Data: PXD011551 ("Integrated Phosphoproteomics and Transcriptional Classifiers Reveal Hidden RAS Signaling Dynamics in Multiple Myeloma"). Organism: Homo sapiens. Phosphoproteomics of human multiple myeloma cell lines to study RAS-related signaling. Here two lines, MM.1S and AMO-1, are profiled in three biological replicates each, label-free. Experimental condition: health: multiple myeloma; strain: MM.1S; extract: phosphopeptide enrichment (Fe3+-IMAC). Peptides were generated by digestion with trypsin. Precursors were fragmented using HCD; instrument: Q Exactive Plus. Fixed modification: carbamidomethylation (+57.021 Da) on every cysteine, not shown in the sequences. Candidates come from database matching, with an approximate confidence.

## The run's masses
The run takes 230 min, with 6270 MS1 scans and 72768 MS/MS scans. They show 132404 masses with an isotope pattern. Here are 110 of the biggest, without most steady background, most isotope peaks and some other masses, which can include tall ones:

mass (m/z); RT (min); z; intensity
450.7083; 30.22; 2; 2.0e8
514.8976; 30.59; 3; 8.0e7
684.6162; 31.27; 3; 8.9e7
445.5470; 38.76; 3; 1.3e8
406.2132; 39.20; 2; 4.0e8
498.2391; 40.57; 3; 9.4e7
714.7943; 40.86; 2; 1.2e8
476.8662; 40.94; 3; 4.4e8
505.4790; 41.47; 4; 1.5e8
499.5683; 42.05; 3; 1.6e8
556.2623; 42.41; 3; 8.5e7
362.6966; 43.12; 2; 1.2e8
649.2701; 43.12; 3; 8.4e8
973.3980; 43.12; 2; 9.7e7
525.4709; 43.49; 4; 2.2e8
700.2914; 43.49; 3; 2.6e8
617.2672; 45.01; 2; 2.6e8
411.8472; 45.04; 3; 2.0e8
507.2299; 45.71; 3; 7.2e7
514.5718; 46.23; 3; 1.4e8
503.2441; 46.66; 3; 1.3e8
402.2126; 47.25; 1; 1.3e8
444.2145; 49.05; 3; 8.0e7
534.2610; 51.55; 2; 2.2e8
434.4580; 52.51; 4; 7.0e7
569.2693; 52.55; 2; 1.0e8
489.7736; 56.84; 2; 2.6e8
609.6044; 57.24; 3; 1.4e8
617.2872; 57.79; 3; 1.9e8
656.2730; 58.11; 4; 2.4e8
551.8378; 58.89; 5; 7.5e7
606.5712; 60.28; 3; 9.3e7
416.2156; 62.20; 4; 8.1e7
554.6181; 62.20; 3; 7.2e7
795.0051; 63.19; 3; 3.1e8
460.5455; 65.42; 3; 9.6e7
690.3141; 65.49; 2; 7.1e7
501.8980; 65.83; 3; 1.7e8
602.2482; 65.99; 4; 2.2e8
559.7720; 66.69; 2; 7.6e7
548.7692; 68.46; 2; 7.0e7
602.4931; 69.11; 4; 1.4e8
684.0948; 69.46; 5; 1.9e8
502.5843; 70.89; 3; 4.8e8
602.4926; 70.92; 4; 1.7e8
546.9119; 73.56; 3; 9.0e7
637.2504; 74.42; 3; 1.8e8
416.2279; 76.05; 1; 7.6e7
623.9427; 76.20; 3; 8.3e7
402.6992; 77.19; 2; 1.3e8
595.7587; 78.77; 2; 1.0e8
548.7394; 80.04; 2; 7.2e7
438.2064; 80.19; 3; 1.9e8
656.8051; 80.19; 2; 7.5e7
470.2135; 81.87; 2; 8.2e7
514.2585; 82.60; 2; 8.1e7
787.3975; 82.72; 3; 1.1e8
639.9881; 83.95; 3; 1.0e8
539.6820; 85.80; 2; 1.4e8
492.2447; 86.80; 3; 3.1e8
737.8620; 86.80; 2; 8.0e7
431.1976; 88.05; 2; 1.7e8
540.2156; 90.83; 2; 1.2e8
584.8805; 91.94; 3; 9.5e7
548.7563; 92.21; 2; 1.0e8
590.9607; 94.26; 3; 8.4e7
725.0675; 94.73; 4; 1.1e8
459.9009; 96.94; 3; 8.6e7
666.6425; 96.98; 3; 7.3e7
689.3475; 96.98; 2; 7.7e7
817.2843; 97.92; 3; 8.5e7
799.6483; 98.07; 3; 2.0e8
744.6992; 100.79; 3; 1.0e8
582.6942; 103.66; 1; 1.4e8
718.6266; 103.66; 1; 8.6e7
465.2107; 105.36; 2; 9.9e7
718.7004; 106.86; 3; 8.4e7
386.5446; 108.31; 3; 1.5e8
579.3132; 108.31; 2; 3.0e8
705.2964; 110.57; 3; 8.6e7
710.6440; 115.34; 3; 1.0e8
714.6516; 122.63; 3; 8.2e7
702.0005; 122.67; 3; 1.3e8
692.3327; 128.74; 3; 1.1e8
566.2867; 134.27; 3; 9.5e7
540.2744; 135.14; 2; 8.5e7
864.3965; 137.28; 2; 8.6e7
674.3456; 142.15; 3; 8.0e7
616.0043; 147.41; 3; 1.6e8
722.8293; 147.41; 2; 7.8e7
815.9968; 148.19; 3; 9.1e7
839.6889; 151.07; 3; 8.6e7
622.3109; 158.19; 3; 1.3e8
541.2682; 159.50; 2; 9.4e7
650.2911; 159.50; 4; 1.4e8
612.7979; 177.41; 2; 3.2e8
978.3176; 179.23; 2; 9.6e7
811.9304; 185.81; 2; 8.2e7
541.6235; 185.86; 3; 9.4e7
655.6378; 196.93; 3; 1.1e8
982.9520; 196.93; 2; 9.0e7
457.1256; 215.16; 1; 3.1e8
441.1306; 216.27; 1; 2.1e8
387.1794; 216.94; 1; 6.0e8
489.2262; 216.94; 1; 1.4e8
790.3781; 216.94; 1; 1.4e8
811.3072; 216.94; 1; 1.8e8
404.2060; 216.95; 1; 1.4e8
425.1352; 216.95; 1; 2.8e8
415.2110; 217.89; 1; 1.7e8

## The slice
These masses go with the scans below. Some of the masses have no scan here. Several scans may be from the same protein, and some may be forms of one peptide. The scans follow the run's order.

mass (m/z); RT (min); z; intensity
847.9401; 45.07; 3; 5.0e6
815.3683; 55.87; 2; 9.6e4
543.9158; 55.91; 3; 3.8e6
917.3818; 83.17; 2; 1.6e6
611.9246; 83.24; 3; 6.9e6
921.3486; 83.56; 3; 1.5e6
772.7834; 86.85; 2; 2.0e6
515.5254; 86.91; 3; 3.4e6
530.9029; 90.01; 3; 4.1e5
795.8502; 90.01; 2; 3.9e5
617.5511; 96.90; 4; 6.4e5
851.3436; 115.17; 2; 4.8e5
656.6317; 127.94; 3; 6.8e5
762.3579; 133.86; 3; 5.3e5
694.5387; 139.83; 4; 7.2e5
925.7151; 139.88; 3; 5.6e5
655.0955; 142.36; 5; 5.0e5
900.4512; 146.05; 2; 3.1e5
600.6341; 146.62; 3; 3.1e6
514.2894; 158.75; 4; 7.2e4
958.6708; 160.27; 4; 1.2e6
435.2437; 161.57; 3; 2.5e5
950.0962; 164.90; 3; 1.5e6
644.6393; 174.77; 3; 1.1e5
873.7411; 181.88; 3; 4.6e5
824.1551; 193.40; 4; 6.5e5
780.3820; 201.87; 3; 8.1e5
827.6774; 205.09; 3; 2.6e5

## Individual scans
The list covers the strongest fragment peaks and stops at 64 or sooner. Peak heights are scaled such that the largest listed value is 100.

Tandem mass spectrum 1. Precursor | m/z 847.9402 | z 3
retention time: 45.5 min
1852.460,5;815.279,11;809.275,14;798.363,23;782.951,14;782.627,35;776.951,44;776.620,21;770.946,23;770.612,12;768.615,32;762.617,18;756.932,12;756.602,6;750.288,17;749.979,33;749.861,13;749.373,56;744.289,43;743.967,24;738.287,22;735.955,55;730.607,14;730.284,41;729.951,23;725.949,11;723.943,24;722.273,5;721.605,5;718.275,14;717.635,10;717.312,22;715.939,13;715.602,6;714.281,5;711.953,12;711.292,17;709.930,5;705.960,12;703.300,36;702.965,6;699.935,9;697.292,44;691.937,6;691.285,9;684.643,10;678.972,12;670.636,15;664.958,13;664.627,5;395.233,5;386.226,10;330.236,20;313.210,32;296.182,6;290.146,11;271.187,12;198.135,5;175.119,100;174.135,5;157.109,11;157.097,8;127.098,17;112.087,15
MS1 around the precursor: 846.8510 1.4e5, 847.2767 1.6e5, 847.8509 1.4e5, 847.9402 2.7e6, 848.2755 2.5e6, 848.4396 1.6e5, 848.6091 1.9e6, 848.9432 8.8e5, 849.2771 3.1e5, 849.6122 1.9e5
Fragment ions: -
Proposed peptide: not identified

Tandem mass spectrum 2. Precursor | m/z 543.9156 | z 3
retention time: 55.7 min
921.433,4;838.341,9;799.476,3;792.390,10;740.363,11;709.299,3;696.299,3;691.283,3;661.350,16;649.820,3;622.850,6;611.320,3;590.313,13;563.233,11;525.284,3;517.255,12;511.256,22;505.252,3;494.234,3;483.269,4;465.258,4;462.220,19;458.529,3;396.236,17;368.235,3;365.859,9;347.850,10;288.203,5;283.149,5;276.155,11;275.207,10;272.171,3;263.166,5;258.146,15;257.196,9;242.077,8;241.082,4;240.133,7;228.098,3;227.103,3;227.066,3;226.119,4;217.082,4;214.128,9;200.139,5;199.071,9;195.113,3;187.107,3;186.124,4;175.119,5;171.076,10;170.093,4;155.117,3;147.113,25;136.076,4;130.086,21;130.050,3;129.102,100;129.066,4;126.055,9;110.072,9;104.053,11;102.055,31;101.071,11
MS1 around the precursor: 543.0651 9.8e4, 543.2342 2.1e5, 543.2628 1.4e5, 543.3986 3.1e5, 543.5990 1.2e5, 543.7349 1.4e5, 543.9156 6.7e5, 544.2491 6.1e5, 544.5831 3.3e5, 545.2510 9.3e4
Fragment ions:
101.07 → immonium Q
102.06 → immonium E
104.05 → immonium M
129.10 → y1-H2O
130.09 → y1-NH3
147.11 → y1
186.12 → internal KG
200.14 → internal AK
214.13 → b2
258.15 → y2-H2O
276.16 → y2
283.15 → b3-H3PO4
396.24 → b4-H3PO4
462.22 → y4
483.27 → b5-H3PO4
511.26 → precursor-H3PO4 3+
563.23 → b5-H2O
590.31 → y5
611.32 → b6-H3PO4
661.35 → y6
709.30 → b6
740.36 → b7-H3PO4
792.39 → y7
838.34 → b7
921.43 → y8
Proposed peptide: RGS[Phospho]LSQEMAKGEEK
Probability correct: 98%

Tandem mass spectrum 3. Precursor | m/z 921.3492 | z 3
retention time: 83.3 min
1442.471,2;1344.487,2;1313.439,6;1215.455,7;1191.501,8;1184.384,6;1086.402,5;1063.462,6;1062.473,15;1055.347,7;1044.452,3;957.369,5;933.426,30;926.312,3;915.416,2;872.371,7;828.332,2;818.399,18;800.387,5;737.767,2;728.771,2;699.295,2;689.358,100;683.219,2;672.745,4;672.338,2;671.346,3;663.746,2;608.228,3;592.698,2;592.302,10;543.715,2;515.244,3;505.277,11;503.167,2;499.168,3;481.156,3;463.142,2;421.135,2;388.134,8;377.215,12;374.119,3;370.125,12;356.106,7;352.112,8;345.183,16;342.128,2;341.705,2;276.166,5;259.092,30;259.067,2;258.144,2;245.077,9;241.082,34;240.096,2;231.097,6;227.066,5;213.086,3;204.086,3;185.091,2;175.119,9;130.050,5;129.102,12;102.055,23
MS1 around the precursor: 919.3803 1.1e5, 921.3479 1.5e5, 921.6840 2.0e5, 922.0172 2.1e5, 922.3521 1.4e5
Fragment ions:
102.06 → immonium E
175.12 → y1
185.09 → b3-NH3 2+
227.07 → internal DE-H2O
231.10 → internal EE-CO
241.08 → internal EE-H2O
245.08 → internal DE
258.14 → b2
259.09 → internal EE
276.17 → y2
342.13 → internal DEP
345.18 → y7 2+
356.11 → internal DEE-H2O
370.13 → internal EEE-H2O
374.12 → internal DEE
377.22 → y3
388.13 → internal EEE
505.28 → y5
515.24 → b4
543.72 → b9-H3PO4 2+
592.30 → y6
592.70 → b9 2+
608.23 → b10-H3PO4 2+
671.35 → y7-H2O
672.34 → y7-NH3
672.75 → b11-H3PO4 2+
689.36 → y7
699.30 → b6-H3PO4
800.39 → y8-H2O
818.40 → y8
828.33 → b7-H3PO4
915.42 → y9-H2O
926.31 → b7
933.43 → y9
957.37 → b8-H3PO4
1044.45 → y10-H2O
1055.35 → b8
1062.47 → y10
1184.38 → b9
1191.50 → y11
1215.46 → b10-H3PO4
1313.44 → b10
1344.49 → b11-H3PO4
1442.47 → b11
Proposed peptide: KEQES[Phospho]DEEEEEEEEDEPSGATTR
Probability correct: 99%

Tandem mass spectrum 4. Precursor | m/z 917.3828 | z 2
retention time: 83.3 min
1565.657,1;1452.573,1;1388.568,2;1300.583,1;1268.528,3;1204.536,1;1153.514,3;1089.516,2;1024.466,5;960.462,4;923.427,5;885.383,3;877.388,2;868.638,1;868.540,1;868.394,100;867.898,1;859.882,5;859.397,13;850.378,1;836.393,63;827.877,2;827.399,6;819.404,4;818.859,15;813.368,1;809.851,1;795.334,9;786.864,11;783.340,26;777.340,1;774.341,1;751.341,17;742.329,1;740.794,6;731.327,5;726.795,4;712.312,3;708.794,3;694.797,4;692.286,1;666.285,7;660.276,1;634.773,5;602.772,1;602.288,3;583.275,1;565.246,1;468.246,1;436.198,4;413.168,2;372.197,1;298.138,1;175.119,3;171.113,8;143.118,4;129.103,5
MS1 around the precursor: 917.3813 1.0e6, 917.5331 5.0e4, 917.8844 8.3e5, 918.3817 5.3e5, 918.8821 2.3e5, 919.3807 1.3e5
Fragment ions:
143.12 → a2
171.11 → b2
175.12 → y1
372.20 → y3-CH4SO
436.20 → y3
468.25 → b5-H3PO4
565.25 → y4
583.28 → b6-H3PO4
602.29 → y5-CH4SO
602.77 → y10-CH4SO 2+
634.77 → y10 2+
666.29 → y5
692.29 → y11 2+
712.31 → b7-H3PO4
726.80 → y12-H3PO4 2+
731.33 → y6-CH4SO
783.34 → y13-H3PO4 2+
795.33 → y6
813.37 → b8-H3PO4
818.86 → y14-H3PO4 2+
868.39 → precursor-H3PO4 2+
885.38 → precursor-CH4SO 2+
923.43 → y7
1024.47 → y8
1089.52 → y9-CH4SO
1153.51 → y9
1204.54 → y10-CH4SO
1268.53 → y10
1300.58 → b12-H3PO4
1452.57 → y12-H3PO4
1565.66 → y13-H3PO4
Proposed peptide: VALS[Phospho]DDETKETENM[Oxidation]R
Probability correct: 99%

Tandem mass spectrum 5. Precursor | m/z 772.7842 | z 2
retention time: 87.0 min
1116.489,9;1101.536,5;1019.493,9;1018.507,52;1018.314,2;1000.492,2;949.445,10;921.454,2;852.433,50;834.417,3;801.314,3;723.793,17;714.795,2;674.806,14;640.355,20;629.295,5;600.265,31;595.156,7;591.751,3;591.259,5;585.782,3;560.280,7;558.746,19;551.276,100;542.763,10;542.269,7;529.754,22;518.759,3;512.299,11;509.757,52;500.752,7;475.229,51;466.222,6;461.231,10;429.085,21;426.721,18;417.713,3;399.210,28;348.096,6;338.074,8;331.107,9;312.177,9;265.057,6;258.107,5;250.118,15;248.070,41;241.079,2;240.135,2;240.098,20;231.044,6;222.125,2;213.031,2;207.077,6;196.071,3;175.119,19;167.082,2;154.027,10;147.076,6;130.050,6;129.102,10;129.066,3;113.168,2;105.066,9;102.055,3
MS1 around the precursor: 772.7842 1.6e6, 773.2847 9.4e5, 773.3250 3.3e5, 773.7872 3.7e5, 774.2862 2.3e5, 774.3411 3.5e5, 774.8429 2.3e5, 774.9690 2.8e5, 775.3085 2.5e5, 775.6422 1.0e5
Fragment ions:
175.12 → y1
248.07 → b2
265.06 → internal PS[Phospho]
312.18 → y2
331.11 → b3-H3PO4
399.21 → y3
417.71 → y7-H2O 2+
426.72 → y7 2+
429.09 → b3
461.23 → y8-H3PO4 2+
509.76 → y9-H3PO4 2+
512.30 → y4
558.75 → y9 2+
595.16 → b5-H3PO4
600.27 → y10-H3PO4 2+
640.36 → y5
723.79 → precursor-H3PO4 2+
834.42 → y7-H2O
852.43 → y7
921.45 → y8-H3PO4
1018.51 → y9-H3PO4
1116.49 → y9
Proposed peptide: SCT[Phospho]PS[Phospho]PDQISHR
Probability correct: 99%

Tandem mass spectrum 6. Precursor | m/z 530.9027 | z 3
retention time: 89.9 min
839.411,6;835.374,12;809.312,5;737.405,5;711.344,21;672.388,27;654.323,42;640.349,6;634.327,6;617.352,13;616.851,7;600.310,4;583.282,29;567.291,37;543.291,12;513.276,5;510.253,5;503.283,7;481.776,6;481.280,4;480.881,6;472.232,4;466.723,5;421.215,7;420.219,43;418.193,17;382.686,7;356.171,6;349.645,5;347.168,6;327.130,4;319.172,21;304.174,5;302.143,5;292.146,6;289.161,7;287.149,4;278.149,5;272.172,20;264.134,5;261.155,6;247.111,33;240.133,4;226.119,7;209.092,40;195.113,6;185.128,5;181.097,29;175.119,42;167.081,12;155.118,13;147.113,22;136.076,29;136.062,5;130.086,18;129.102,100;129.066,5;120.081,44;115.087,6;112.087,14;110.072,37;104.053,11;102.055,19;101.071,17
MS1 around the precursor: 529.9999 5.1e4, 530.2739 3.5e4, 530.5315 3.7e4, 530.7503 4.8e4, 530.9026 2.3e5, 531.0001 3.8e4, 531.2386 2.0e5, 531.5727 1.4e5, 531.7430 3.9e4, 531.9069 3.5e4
Fragment ions:
101.07 → immonium Q
102.06 → immonium E
112.09 → immonium R-NH3
120.08 → immonium F
175.12 → y1
292.15 → b5-H3PO4 2+
302.14 → y3-NH3
319.17 → y3
356.17 → b6-H3PO4 2+
382.69 → y7-H2O 2+
420.22 → y4
567.29 → y5
583.28 → b5-H3PO4
654.32 → y6
711.34 → b6-H3PO4
809.31 → b6
839.41 → b7-H3PO4
Proposed peptide: S[Phospho]LREDQQSFTGSR
Probability correct: 99%

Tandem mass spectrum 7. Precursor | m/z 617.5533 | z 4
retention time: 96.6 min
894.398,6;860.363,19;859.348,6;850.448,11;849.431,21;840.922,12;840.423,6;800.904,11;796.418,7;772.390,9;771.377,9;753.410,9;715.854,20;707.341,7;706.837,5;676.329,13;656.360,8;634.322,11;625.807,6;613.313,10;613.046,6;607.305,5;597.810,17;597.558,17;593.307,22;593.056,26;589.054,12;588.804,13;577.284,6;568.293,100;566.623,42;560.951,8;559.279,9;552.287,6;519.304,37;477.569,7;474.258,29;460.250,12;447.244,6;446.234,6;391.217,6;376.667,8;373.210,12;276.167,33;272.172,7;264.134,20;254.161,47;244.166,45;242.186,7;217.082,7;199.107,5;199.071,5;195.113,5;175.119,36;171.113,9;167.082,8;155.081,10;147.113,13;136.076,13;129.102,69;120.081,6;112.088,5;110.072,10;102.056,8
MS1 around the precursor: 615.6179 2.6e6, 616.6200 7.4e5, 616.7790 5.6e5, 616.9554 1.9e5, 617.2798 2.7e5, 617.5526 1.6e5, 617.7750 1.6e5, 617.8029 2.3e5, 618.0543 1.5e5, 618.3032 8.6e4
Fragment ions:
110.07 → immonium H
112.09 → immonium R-NH3
136.08 → immonium Y
175.12 → y1
254.16 → b2
373.21 → b3-H2O
376.67 → b6-H2O 2+
391.22 → b3
474.26 → b4-H3PO4
477.57 → y12 3+
566.62 → y15 3+
593.06 → precursor-H3PO4 4+
593.31 → precursor-H3PO4 4+ isotope
613.05 → precursor-H2O 4+
625.81 → y11-NH3 2+
634.32 → y11 2+
707.34 → y12-NH3 2+
715.85 → y12 2+
772.39 → y13 2+
800.90 → y14 2+
840.42 → y15-H2O 2+
840.92 → y15-NH3 2+
849.43 → y15 2+
Proposed peptide: RPHT[Phospho]PTPGIYMGRPTYGSSRR
Probability correct: 75%
Runners-up: RPHTPT[Phospho]PGIYMGRPTYGSSRR [15%]
The fragments leave the site open.

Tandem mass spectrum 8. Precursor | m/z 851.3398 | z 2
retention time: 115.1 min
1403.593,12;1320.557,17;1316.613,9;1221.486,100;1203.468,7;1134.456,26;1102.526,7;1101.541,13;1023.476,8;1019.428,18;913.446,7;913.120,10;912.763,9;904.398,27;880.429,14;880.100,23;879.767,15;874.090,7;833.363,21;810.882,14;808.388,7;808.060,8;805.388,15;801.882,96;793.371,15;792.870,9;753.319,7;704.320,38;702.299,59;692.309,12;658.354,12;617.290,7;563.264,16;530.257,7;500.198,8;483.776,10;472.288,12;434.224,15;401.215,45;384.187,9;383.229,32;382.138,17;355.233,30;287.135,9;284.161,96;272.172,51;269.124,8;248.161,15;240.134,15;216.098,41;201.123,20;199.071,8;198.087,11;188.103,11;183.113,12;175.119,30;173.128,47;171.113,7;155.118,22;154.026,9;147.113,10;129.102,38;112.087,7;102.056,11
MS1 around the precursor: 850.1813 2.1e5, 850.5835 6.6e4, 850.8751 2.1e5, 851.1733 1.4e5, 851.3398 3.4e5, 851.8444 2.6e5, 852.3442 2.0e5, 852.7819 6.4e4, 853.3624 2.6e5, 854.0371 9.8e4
Fragment ions:
102.06 → immonium E
112.09 → immonium R-NH3
173.13 → a2
175.12 → y1
183.11 → b2-H2O
201.12 → b2
284.16 → b3-H3PO4
287.14 → y2-NH3
382.14 → b3
383.23 → b4-H3PO4
384.19 → y3-NH3
401.22 → y3
530.26 → y4
617.29 → y5
702.30 → y13-H3PO4 2+
704.32 → y6
833.36 → y7
904.40 → y8
1019.43 → y9
1134.46 → y10
1203.47 → y11-H2O
1221.49 → y11
1320.56 → y12
1403.59 → y13-H3PO4
Proposed peptide: SLT[Phospho]VSDDAESSEPER
Probability correct: 90%

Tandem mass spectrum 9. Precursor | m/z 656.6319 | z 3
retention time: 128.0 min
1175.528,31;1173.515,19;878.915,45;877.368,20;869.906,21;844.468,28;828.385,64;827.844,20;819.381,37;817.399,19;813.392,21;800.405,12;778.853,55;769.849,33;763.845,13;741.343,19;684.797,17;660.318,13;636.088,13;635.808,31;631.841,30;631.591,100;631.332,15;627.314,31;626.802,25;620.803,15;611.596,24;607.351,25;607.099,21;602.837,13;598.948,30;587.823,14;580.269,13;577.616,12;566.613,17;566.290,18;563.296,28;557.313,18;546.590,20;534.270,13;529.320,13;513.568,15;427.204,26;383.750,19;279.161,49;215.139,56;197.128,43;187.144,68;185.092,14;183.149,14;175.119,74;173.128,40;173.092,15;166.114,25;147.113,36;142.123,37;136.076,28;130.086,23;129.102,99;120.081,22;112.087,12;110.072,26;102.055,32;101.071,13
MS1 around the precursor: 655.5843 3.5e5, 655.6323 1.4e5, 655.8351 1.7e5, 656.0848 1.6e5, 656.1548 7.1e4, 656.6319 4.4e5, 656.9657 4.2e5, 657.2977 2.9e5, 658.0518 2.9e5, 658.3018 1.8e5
Fragment ions:
102.06 → immonium E
110.07 → immonium H
112.09 → immonium R-NH3
120.08 → immonium F
166.11 → y2 2+
175.12 → y1
187.14 → a2
197.13 → b2-H2O
215.14 → b2
279.16 → y4 2+
557.31 → y4
635.81 → y10-H3PO4 2+
684.80 → y10 2+
778.85 → y13-H3PO4 2+
827.84 → y13 2+
828.39 → y14-H3PO4 2+
878.92 → y15-H3PO4 2+
Proposed peptide: ITVGNDHFCVST[Phospho]PERR
Probability correct: 65%
Runners-up: ITVGNDHFCVS[Phospho]TPERR [25%]
The fragments leave the site open.

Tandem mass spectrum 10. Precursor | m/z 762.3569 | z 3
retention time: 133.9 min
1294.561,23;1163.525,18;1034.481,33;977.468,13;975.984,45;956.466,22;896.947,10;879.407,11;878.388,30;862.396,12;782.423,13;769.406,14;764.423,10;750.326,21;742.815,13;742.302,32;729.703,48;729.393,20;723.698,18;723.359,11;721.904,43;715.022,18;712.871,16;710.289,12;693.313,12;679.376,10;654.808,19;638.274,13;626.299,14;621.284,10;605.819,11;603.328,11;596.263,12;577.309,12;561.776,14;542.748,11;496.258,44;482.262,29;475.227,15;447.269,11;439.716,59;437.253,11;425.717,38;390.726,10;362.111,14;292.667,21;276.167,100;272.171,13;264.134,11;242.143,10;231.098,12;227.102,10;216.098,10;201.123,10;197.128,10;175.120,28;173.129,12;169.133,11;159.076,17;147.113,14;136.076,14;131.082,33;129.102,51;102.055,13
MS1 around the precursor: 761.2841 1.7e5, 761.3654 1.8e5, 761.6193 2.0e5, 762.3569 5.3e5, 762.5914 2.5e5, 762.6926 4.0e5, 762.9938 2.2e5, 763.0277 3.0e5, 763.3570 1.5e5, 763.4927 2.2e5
Fragment ions:
102.06 → immonium E
169.13 → internal PV-CO
175.12 → y1
197.13 → internal PV
231.10 → internal ET
242.14 → b4-H3PO4 2+
276.17 → y2
292.67 → b5-H3PO4 2+
390.73 → b7-H3PO4 2+
439.72 → b7 2+
447.27 → b8-H3PO4 2+
496.26 → b8 2+
561.78 → b9 2+
577.31 → b10-H3PO4 2+
605.82 → b11-H3PO4 2+
621.28 → y5
626.30 → b10 2+
654.81 → b11 2+
729.70 → precursor-H3PO4 3+
750.33 → y6
878.39 → y7
956.47 → b17-H3PO4 2+
1034.48 → y9
1163.53 → y10
1294.56 → y11
Proposed peptide: RRTS[Phospho]TPVIMEGVQEETDTR
Probability correct: 50%
Runners-up: RRTST[Phospho]PVIMEGVQEETDTR [30%]; RRT[Phospho]STPVIMEGVQEETDTR [20%]
The fragments leave the site open.

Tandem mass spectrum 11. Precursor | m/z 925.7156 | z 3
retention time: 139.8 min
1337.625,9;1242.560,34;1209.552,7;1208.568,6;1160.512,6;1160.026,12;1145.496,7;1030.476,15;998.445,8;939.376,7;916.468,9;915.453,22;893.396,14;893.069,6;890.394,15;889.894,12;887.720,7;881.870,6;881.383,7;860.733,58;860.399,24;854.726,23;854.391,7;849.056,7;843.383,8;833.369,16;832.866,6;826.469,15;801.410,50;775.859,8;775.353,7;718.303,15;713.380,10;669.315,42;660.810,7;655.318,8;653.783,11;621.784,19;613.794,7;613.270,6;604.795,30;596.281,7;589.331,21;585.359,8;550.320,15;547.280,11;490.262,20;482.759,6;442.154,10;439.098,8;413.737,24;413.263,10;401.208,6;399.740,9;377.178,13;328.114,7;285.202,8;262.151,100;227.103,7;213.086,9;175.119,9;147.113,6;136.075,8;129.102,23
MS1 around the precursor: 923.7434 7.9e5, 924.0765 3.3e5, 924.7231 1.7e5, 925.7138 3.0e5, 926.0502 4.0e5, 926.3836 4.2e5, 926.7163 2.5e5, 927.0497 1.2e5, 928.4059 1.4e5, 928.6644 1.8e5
Fragment ions:
136.08 → immonium Y
175.12 → y1
213.09 → internal PD
227.10 → internal EP
262.15 → y2
285.20 → b2
328.11 → internal PDD
377.18 → y3
401.21 → y7 2+
413.26 → b3
413.74 → b6 2+
442.15 → internal PDDN
490.26 → y4
550.32 → b4
589.33 → y5
613.27 → y11-NH3 2+
621.78 → y11 2+
653.78 → b10-H3PO4 2+
713.38 → b5
718.30 → b11-H3PO4 2+
801.41 → y7
826.47 → b6
915.45 → y8
1030.48 → y9
1145.50 → y10
1242.56 → y11
Proposed peptide: RKQHYLS[Phospho]S[Phospho]EDEPDDNPDVLDSR
Probability correct: 99%

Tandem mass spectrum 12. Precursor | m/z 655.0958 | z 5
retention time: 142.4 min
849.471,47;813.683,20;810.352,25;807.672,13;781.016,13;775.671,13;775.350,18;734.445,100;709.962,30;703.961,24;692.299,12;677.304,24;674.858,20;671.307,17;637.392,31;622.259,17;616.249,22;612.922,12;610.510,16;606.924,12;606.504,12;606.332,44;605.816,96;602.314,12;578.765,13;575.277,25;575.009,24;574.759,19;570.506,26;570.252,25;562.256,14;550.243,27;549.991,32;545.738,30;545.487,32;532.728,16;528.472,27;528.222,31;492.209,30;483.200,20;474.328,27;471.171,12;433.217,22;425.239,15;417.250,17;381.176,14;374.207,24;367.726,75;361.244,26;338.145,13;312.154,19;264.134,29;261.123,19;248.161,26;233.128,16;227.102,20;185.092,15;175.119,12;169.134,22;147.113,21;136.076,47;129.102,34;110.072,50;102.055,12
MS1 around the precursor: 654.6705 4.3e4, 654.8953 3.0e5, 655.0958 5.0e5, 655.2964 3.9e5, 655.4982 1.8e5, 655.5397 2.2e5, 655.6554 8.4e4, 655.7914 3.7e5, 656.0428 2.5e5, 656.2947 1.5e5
Fragment ions:
102.06 → a1
110.07 → immonium H
129.10 → y1-H2O
136.08 → immonium Y
147.11 → y1
248.16 → y2
312.15 → internal PVD
338.15 → b3
361.24 → y3
367.73 → y6 2+
374.21 → internal PYL
425.24 → y7 2+
474.33 → y4
492.21 → b9-H3PO4 2+
606.33 → y11-H3PO4 2+
622.26 → b16 3+
637.39 → y5
734.45 → y6
849.47 → y7
Proposed peptide: EAHHSNTHS[Phospho]PEVSHPHPPS[Phospho]PVDPYLLTK picked at isotope +1
Probability correct: 50%
Runners-up: EAHHS[Phospho]NTHSPEVSHPHPPS[Phospho]PVDPYLLTK picked at isotope +1 [20%]; EAHHSNT[Phospho]HSPEVSHPHPPS[Phospho]PVDPYLLTK picked at isotope +1 [5%]; EAHHSNTHS[Phospho]PEVS[Phospho]HPHPPSPVDPYLLTK picked at isotope +1 [5%]; something unlisted [20%]
The fragments leave the site open.

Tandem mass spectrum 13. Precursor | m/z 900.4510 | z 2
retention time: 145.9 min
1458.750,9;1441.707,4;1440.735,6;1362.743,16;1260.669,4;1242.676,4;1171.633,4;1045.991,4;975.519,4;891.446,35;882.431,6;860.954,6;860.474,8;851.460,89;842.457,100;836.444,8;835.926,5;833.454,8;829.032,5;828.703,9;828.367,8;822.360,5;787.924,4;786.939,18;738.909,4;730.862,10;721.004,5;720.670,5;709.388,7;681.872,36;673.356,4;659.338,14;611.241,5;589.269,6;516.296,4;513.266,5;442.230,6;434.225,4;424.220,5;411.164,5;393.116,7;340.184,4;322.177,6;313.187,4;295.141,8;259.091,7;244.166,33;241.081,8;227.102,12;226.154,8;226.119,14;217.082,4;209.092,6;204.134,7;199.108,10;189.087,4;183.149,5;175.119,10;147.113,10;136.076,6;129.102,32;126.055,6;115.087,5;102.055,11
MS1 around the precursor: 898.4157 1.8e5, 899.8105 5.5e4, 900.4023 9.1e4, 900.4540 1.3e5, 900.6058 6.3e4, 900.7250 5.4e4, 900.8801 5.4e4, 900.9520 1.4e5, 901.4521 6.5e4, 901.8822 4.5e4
Fragment ions:
102.06 → a1
129.10 → y1-H2O
147.11 → y1
199.11 → a2
209.09 → b2-H2O
226.15 → y2-H2O
227.10 → b2
244.17 → y2
313.19 → y3-H3PO4
322.18 → b3-H2O
340.18 → b3
411.16 → y3
442.23 → y4-H3PO4
513.27 → y5-H3PO4
611.24 → y5
681.87 → y13-H3PO4 2+
709.39 → y7-H3PO4
730.86 → y13 2+
786.94 → y15-H3PO4 2+
835.93 → y15 2+
851.46 → precursor-H3PO4 2+
891.45 → precursor-H2O 2+
975.52 → b9-H2O
1171.63 → b11-H2O
1242.68 → b12-H2O
1362.74 → y13-H3PO4
1458.75 → b14-H3PO4
Proposed peptide: EPLPGLTREPVAES[Phospho]PK
Probability correct: 99%

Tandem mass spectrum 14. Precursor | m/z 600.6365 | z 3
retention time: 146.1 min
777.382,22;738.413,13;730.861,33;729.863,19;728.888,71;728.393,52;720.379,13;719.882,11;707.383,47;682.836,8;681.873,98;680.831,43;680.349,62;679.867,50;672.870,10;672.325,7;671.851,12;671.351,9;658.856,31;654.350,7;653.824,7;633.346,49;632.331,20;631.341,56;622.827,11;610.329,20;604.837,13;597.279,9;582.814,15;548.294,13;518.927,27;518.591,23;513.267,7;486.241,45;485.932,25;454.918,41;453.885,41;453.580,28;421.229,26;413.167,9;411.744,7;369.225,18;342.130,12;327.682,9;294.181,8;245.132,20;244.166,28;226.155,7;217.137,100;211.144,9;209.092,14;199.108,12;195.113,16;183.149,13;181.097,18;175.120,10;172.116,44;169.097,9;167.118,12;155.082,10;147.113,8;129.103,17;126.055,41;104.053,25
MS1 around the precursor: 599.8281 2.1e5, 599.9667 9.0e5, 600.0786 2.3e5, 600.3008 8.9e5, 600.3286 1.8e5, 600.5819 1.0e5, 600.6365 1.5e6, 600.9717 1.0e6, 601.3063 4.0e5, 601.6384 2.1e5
The same neutral mass as scan 13, at another charge and at about the same time. The peaks in common include scan 13's y1, y2 and y13 2+.
Fragment ions:
129.10 → y1-H2O
147.11 → y1
199.11 → a2
209.09 → b2-H2O
226.16 → y2-H2O
244.17 → y2
513.27 → y5-H3PO4
548.29 → y10-H3PO4 2+
597.28 → y10 2+
604.84 → y11-H3PO4 2+
633.35 → y12-H3PO4 2+
653.82 → y11 2+
681.87 → y13-H3PO4 2+
730.86 → y13 2+
738.41 → y14-H3PO4 2+
Proposed peptide: EPLPGLTREPVAES[Phospho]PK
Probability correct: 98%

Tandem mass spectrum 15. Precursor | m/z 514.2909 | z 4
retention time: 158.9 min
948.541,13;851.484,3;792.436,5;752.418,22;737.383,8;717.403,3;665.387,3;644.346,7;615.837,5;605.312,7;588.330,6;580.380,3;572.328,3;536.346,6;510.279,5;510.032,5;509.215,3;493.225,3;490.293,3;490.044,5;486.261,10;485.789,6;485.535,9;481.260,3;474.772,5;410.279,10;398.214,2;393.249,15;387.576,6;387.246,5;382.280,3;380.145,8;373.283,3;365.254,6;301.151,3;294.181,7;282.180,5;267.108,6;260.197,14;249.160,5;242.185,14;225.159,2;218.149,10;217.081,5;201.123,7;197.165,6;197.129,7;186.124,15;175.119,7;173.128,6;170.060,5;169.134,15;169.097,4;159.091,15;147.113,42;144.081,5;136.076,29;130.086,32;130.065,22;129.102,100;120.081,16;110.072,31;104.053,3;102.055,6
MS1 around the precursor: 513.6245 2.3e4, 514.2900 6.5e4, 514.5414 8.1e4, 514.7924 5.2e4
Fragment ions:
102.06 → immonium E
129.10 → y1-H2O
130.09 → y1-NH3
136.08 → immonium Y
147.11 → y1
225.16 → b2-NH3
242.19 → b2
260.20 → y2
301.15 → internal GKD
373.28 → y3
380.15 → internal SEY
410.28 → b4-H3PO4
474.77 → y8 2+
510.03 → precursor-NH3 4+
510.28 → precursor-NH3 4+ isotope
536.35 → y4
580.38 → b6-H3PO4
615.84 → y11-H2O 2+
665.39 → y5
717.40 → y13 2+
752.42 → y6
792.44 → b15-H3PO4 2+
851.48 → y7
948.54 → y8
Proposed peptide: KLS[Phospho]VLGKDGKPVSEYIIK
Probability correct: 99%

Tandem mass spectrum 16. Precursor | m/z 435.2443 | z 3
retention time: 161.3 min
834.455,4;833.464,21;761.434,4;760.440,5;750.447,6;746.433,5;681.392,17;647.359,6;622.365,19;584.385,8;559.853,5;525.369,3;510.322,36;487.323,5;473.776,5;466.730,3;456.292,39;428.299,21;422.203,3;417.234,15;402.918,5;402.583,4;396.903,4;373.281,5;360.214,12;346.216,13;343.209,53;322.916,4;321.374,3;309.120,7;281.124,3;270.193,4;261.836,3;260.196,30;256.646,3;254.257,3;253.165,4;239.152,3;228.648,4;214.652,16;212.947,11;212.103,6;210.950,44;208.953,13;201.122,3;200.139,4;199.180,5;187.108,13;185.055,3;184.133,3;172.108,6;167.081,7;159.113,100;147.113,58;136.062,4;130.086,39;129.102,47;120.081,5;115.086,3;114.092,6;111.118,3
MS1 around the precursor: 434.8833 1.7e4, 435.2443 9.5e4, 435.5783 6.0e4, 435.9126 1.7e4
Fragment ions:
129.10 → y1-H2O
130.09 → y1-NH3
147.11 → y1
159.11 → a2
172.11 → b3 2+
187.11 → b2
212.10 → internal PN
228.65 → b4 2+
260.20 → y2
270.19 → internal RI
343.21 → b3
360.21 → b7-H3PO4 2+
373.28 → y3
402.58 → precursor-H3PO4 3+
402.92 → precursor-H3PO4 3+ isotope
417.23 → b8-H3PO4 2+
428.30 → a4
456.29 → b4
473.78 → b9-H3PO4 2+
487.32 → y4
510.32 → y9-H3PO4 2+
559.85 → y10-H3PO4 2+
622.37 → b6-H3PO4
750.45 → y7-H3PO4
833.46 → b8-H3PO4
Proposed peptide: SVRIPS[Phospho]PNILK
Probability correct: 99%

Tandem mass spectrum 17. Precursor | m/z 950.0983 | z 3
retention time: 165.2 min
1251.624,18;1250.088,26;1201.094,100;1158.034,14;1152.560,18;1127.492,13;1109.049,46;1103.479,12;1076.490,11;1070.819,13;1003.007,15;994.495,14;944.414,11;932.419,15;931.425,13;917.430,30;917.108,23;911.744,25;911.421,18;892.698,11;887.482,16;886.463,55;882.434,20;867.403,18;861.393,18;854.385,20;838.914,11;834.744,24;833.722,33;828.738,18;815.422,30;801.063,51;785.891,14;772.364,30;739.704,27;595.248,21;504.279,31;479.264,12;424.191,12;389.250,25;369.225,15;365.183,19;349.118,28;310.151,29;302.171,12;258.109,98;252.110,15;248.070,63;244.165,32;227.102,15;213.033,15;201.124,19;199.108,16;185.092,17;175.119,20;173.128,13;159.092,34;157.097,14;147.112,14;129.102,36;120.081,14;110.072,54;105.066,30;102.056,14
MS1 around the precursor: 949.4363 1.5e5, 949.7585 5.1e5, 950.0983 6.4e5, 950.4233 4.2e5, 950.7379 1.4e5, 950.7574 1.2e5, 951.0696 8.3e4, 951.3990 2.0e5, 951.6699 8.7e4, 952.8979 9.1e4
Fragment ions:
102.06 → immonium E
110.07 → immonium H
157.10 → internal PS-CO
173.13 → internal IS-CO
175.12 → y1
185.09 → internal PS
199.11 → internal TP
201.12 → internal IS
248.07 → b2
349.12 → b3
389.25 → y3
504.28 → y4
815.42 → y7
833.72 → y22 3+
838.91 → y15-H3PO4 2+
867.40 → y23 3+
882.43 → y16-H3PO4 2+
886.46 → y8
931.43 → y16 2+
932.42 → b17-H3PO4 2+
1003.01 → y18-H3PO4 2+
1109.05 → y20-H3PO4 2+
1152.56 → y21-H3PO4 2+
1158.03 → y20 2+
1201.09 → y22-H3PO4 2+
1250.09 → y22 2+
1251.62 → y23-H3PO4 2+
Proposed peptide: SCTPSPDQISHRAS[Phospho]LEDAPVDDLTR picked at isotope +1
Probability correct: 95%

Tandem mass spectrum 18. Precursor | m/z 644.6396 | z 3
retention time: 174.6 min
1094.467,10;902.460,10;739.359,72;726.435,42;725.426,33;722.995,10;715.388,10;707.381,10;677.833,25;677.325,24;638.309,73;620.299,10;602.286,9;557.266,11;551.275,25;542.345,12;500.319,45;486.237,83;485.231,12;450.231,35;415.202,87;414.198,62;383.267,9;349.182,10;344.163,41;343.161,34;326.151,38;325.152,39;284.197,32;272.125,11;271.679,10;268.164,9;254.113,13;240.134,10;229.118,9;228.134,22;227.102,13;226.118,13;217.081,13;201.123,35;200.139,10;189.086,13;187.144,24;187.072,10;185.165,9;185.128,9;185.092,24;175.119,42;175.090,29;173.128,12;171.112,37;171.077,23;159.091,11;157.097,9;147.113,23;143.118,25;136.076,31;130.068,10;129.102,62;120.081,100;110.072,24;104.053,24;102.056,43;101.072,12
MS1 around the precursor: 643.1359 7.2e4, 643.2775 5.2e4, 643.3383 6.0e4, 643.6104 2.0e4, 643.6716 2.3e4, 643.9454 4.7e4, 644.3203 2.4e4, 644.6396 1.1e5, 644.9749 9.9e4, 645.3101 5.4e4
Fragment ions:
143.12 → a2
171.11 → b2
175.12 → y1
284.20 → b3
349.18 → y3
383.27 → b4
450.23 → y4
551.28 → y5
620.30 → y6-H2O
638.31 → y6
739.36 → y7
1094.47 → b10
Proposed peptide: VALVNDSLS[Phospho]DVTSTTSSR
Probability correct: 65%
Runners-up: VALVNDS[Phospho]LSDVTSTTSSR [30%]
The fragments leave the site open.

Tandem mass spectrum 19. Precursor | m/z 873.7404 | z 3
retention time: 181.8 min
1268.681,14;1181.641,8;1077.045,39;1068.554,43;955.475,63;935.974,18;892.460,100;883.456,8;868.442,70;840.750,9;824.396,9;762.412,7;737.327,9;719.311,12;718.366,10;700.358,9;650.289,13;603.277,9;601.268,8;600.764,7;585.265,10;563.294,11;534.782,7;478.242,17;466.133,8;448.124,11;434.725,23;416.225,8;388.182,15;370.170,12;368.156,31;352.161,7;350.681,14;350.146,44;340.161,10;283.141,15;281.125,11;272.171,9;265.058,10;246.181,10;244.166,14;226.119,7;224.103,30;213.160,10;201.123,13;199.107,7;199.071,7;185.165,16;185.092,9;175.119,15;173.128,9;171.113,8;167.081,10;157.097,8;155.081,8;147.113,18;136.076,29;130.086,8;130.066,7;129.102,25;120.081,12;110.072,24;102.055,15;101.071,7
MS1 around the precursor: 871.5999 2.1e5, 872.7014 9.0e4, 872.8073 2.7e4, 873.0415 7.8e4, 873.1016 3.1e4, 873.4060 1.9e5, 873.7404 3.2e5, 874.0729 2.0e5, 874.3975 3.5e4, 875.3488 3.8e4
Fragment ions:
101.07 → immonium Q
110.07 → immonium H
120.08 → immonium F
136.08 → immonium Y
155.08 → internal PG
157.10 → internal SP-CO
167.08 → b2-H3PO4
171.11 → internal PT-CO
173.13 → internal SI-CO
175.12 → y1
185.09 → internal SP
199.11 → internal PT
201.12 → internal SI
224.10 → b3-H3PO4
265.06 → b2
272.17 → y2
281.13 → b4-H3PO4
283.14 → internal PGQ
350.68 → y6 2+
368.16 → b5-H3PO4
370.17 → internal SPGQ
416.23 → y4
434.73 → y8 2+
448.12 → b5-H2O
466.13 → b5
478.24 → y9 2+
534.78 → y10 2+
563.29 → y5
603.28 → internal PPTGYS
650.29 → b8-H3PO4
700.36 → y6
737.33 → b9-H3PO4
840.75 → precursor-H3PO4 3+
868.44 → y8
883.46 → y17-H2O 2+
892.46 → y17 2+
935.97 → y18 2+
955.48 → y9
1068.55 → y10
1077.05 → y21 2+
1181.64 → y11
1268.68 → y12
Proposed peptide: S[Phospho]PGGSPGQSPPTGYSILSPAHFSGPR picked at isotope +1
Probability correct: 90%
Runners-up: SPGGS[Phospho]PGQSPPTGYSILSPAHFSGPR picked at isotope +1 [10%]
The fragments leave the site open.

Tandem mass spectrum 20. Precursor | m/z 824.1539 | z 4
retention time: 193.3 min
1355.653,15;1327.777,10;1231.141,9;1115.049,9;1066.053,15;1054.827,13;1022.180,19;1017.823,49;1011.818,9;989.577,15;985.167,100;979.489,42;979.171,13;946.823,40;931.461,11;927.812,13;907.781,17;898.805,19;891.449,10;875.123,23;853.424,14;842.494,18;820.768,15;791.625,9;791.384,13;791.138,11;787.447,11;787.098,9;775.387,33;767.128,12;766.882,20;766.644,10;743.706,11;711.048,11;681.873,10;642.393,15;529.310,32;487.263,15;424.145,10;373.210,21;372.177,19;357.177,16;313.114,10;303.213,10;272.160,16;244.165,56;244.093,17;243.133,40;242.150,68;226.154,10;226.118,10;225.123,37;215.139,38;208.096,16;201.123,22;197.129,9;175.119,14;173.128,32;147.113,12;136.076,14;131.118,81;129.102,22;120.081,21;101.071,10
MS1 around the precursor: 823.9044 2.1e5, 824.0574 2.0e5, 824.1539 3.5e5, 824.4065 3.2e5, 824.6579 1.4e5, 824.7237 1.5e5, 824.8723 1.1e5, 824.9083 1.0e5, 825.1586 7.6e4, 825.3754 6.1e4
Fragment ions:
101.07 → immonium Q
129.10 → y1-H2O
136.08 → immonium Y
147.11 → y1
225.12 → b2-NH3
226.15 → y2-H2O
242.15 → b2
244.17 → y2
272.16 → internal GLT
357.18 → b3
681.87 → y13-H3PO4 2+
743.71 → y19 3+
853.42 → y22 3+
891.45 → y16-H2O 2+
907.78 → y23 3+
931.46 → y24 3+
1017.82 → y27 3+
1115.05 → y19 2+
Proposed peptide: LQDGSAYTIDWSREPLPGLTREPVAES[Phospho]PK picked at isotope +1
Probability correct: 85%
Runners-up: something unlisted [15%]

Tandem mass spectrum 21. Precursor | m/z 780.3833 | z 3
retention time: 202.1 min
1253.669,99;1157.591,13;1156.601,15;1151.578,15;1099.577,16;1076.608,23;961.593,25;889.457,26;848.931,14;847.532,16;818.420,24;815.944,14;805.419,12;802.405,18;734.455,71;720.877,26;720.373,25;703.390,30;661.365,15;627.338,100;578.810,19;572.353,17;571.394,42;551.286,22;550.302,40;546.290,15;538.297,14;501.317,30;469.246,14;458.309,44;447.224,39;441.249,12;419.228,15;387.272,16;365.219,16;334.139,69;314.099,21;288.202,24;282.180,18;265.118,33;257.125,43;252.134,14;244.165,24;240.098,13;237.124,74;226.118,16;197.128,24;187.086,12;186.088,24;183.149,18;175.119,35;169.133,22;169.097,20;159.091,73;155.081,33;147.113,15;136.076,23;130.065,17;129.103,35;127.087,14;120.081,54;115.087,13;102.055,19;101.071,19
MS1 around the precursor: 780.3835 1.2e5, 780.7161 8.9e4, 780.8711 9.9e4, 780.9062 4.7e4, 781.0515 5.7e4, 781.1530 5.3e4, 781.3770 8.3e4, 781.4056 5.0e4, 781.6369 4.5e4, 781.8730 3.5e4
Fragment ions:
101.07 → immonium Q
127.09 → internal PG-CO
129.10 → y1-H2O
136.08 → immonium Y
147.11 → y1
155.08 → internal PG
159.09 → immonium W
169.10 → internal AP
186.09 → internal GQ
237.12 → a2
252.13 → internal PGP
257.13 → internal GQA
265.12 → b2
282.18 → internal PLA
334.14 → b3-H3PO4
365.22 → internal PGPL
447.22 → b4-H3PO4
501.32 → y4
546.29 → b5-H3PO4
550.30 → y10 2+
551.29 → internal PGPLAD
572.35 → y5
578.81 → y11 2+
627.34 → y12 2+
703.39 → y6
720.37 → y13 2+
720.88 → y13 2+ isotope
802.41 → b8-H3PO4
818.42 → y7
889.46 → y8
1156.60 → y11
1253.67 → y12
Proposed peptide: TYS[Phospho]LVGQAWPGPLADMAPTRK
Probability correct: 95%

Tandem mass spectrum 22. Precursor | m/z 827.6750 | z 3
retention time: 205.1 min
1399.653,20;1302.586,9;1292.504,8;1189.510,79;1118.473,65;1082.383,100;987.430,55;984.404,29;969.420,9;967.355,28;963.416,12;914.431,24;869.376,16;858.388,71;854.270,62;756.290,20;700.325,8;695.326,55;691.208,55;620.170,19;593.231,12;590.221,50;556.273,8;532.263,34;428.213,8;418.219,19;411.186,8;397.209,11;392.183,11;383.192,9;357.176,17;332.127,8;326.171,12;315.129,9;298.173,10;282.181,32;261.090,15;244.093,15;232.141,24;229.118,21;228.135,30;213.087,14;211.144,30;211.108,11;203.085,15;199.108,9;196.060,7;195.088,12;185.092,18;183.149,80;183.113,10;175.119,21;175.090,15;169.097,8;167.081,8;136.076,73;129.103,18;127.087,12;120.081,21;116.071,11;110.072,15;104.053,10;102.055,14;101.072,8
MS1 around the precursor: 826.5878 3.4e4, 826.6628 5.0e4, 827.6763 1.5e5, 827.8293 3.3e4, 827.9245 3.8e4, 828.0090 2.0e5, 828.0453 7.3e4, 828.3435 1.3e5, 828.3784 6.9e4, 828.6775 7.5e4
Fragment ions:
102.06 → immonium E
104.05 → immonium M
110.07 → immonium H
136.08 → immonium Y
175.09 → internal AM-CO
175.12 → y1
183.15 → internal PI-CO
185.09 → internal DP-CO
195.09 → b2
203.09 → internal AM
211.14 → internal PI
213.09 → internal DP
229.12 → internal ID
232.14 → y2
261.09 → internal ME
282.18 → internal PIA
326.17 → internal IDP
332.13 → internal AME
392.18 → internal YID
397.21 → internal DPIA
418.22 → y3
532.26 → y4
590.22 → b10 2+
593.23 → b6-H3PO4
620.17 → b5
691.21 → b6
695.33 → y5
700.33 → y11 2+
756.29 → b7-H3PO4
854.27 → b7
858.39 → y6
869.38 → b8-H3PO4
967.36 → b8
969.42 → y7-H2O
984.40 → b9-H3PO4
987.43 → y7
1082.38 → b9
1118.47 → y8
1189.51 → y9
1302.59 → y10
1399.65 → y11
Proposed peptide: HGS[Phospho]EEAYIDPIAMEYYNWGR
Probability correct: 90%

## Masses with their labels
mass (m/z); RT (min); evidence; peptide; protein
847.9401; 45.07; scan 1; unknown; -
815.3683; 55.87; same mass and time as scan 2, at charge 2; RGS[Phospho]LSQEMAKGEEK; BOD1L1
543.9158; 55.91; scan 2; RGS[Phospho]LSQEMAKGEEK; BOD1L1
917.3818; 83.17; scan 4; VALS[Phospho]DDETKETENM[Oxidation]R; POLD3
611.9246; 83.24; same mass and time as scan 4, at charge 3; VALS[Phospho]DDETKETENM[Oxidation]R; POLD3
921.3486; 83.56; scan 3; KEQES[Phospho]DEEEEEEEEDEPSGATTR; BOD1L1
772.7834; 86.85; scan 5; SCT[Phospho]PS[Phospho]PDQISHR; ZC3HAV1
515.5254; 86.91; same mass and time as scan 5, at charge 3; SCT[Phospho]PS[Phospho]PDQISHR; ZC3HAV1
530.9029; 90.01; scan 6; S[Phospho]LREDQQSFTGSR; LAT2
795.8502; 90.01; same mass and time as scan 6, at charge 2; S[Phospho]LREDQQSFTGSR; LAT2
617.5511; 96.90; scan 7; RPHT[Phospho]PTPGIYMGRPTYGSSRR (site uncertain); TRA2B
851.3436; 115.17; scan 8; SLT[Phospho]VSDDAESSEPER; BOD1L1
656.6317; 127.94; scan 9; ITVGNDHFCVST[Phospho]PERR (site uncertain); ZNF318
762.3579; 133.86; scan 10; RRTS[Phospho]TPVIMEGVQEETDTR (site uncertain); BOD1L1
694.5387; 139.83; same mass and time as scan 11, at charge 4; RKQHYLS[Phospho]S[Phospho]EDEPDDNPDVLDSR; BOD1L1
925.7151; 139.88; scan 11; RKQHYLS[Phospho]S[Phospho]EDEPDDNPDVLDSR; BOD1L1
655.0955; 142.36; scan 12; EAHHSNTHS[Phospho]PEVSHPHPPS[Phospho]PVDPYLLTK picked at isotope +1 (uncertain); ZNF318, if the peptide is right
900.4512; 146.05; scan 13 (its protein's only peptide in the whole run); EPLPGLTREPVAES[Phospho]PK; LENG8 (rests on one peptide)
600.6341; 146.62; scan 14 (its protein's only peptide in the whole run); EPLPGLTREPVAES[Phospho]PK; LENG8 (rests on one peptide)
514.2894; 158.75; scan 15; KLS[Phospho]VLGKDGKPVSEYIIK; BOD1L1
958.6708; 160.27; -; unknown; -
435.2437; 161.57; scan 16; SVRIPS[Phospho]PNILK; ZNF318
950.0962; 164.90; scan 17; SCTPSPDQISHRAS[Phospho]LEDAPVDDLTR picked at isotope +1; ZC3HAV1
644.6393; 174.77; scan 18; VALVNDSLS[Phospho]DVTSTTSSR (site uncertain); ZC3HAV1
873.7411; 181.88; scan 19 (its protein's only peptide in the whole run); S[Phospho]PGGSPGQSPPTGYSILSPAHFSGPR picked at isotope +1 (site uncertain); HECA (rests on one peptide)
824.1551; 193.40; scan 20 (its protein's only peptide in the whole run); LQDGSAYTIDWSREPLPGLTREPVAES[Phospho]PK picked at isotope +1; LENG8 (rests on one peptide)
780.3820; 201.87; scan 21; TYS[Phospho]LVGQAWPGPLADMAPTRK; LAT2
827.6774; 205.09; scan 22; HGS[Phospho]EEAYIDPIAMEYYNWGR; LAT2

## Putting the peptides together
- Scans 2, 3, 8, 10, 11 and 15: 6 peptides of Biorientation of chromosomes in cell division protein 1-like 1 (BOD1L1, Q8NFC6). These scans cover residues 656-674, 798-815, 1075-1088, 2773-2794, 2954-2968 and 2982-3004 of its 3051 residues.
- Scans 5, 17 and 18: 3 peptides of Zinc finger CCCH-type antiviral protein 1 (ZC3HAV1, Q7Z2W4). These scans cover residues 271-295 and 486-503 of its 902 residues.
- Scans 6, 21 and 22: 3 peptides of Linker for activation of T-cells family member 2 (LAT2, Q9GZY6). These scans cover residues 44-77 and 104-123 of its 243 residues.
- Scans 9 and 16: 2 peptides of Zinc finger protein 318 (ZNF318, Q5VUA4). These scans cover residues 150-165 and 2096-2106 of its 2279 residues. Scan 12 may belong here too.
- Scans 13, 14 and 20: 2 peptides of Leukocyte receptor cluster member 8 (LENG8, Q96PV6). These scans cover residues 325-353 of its 800 residues.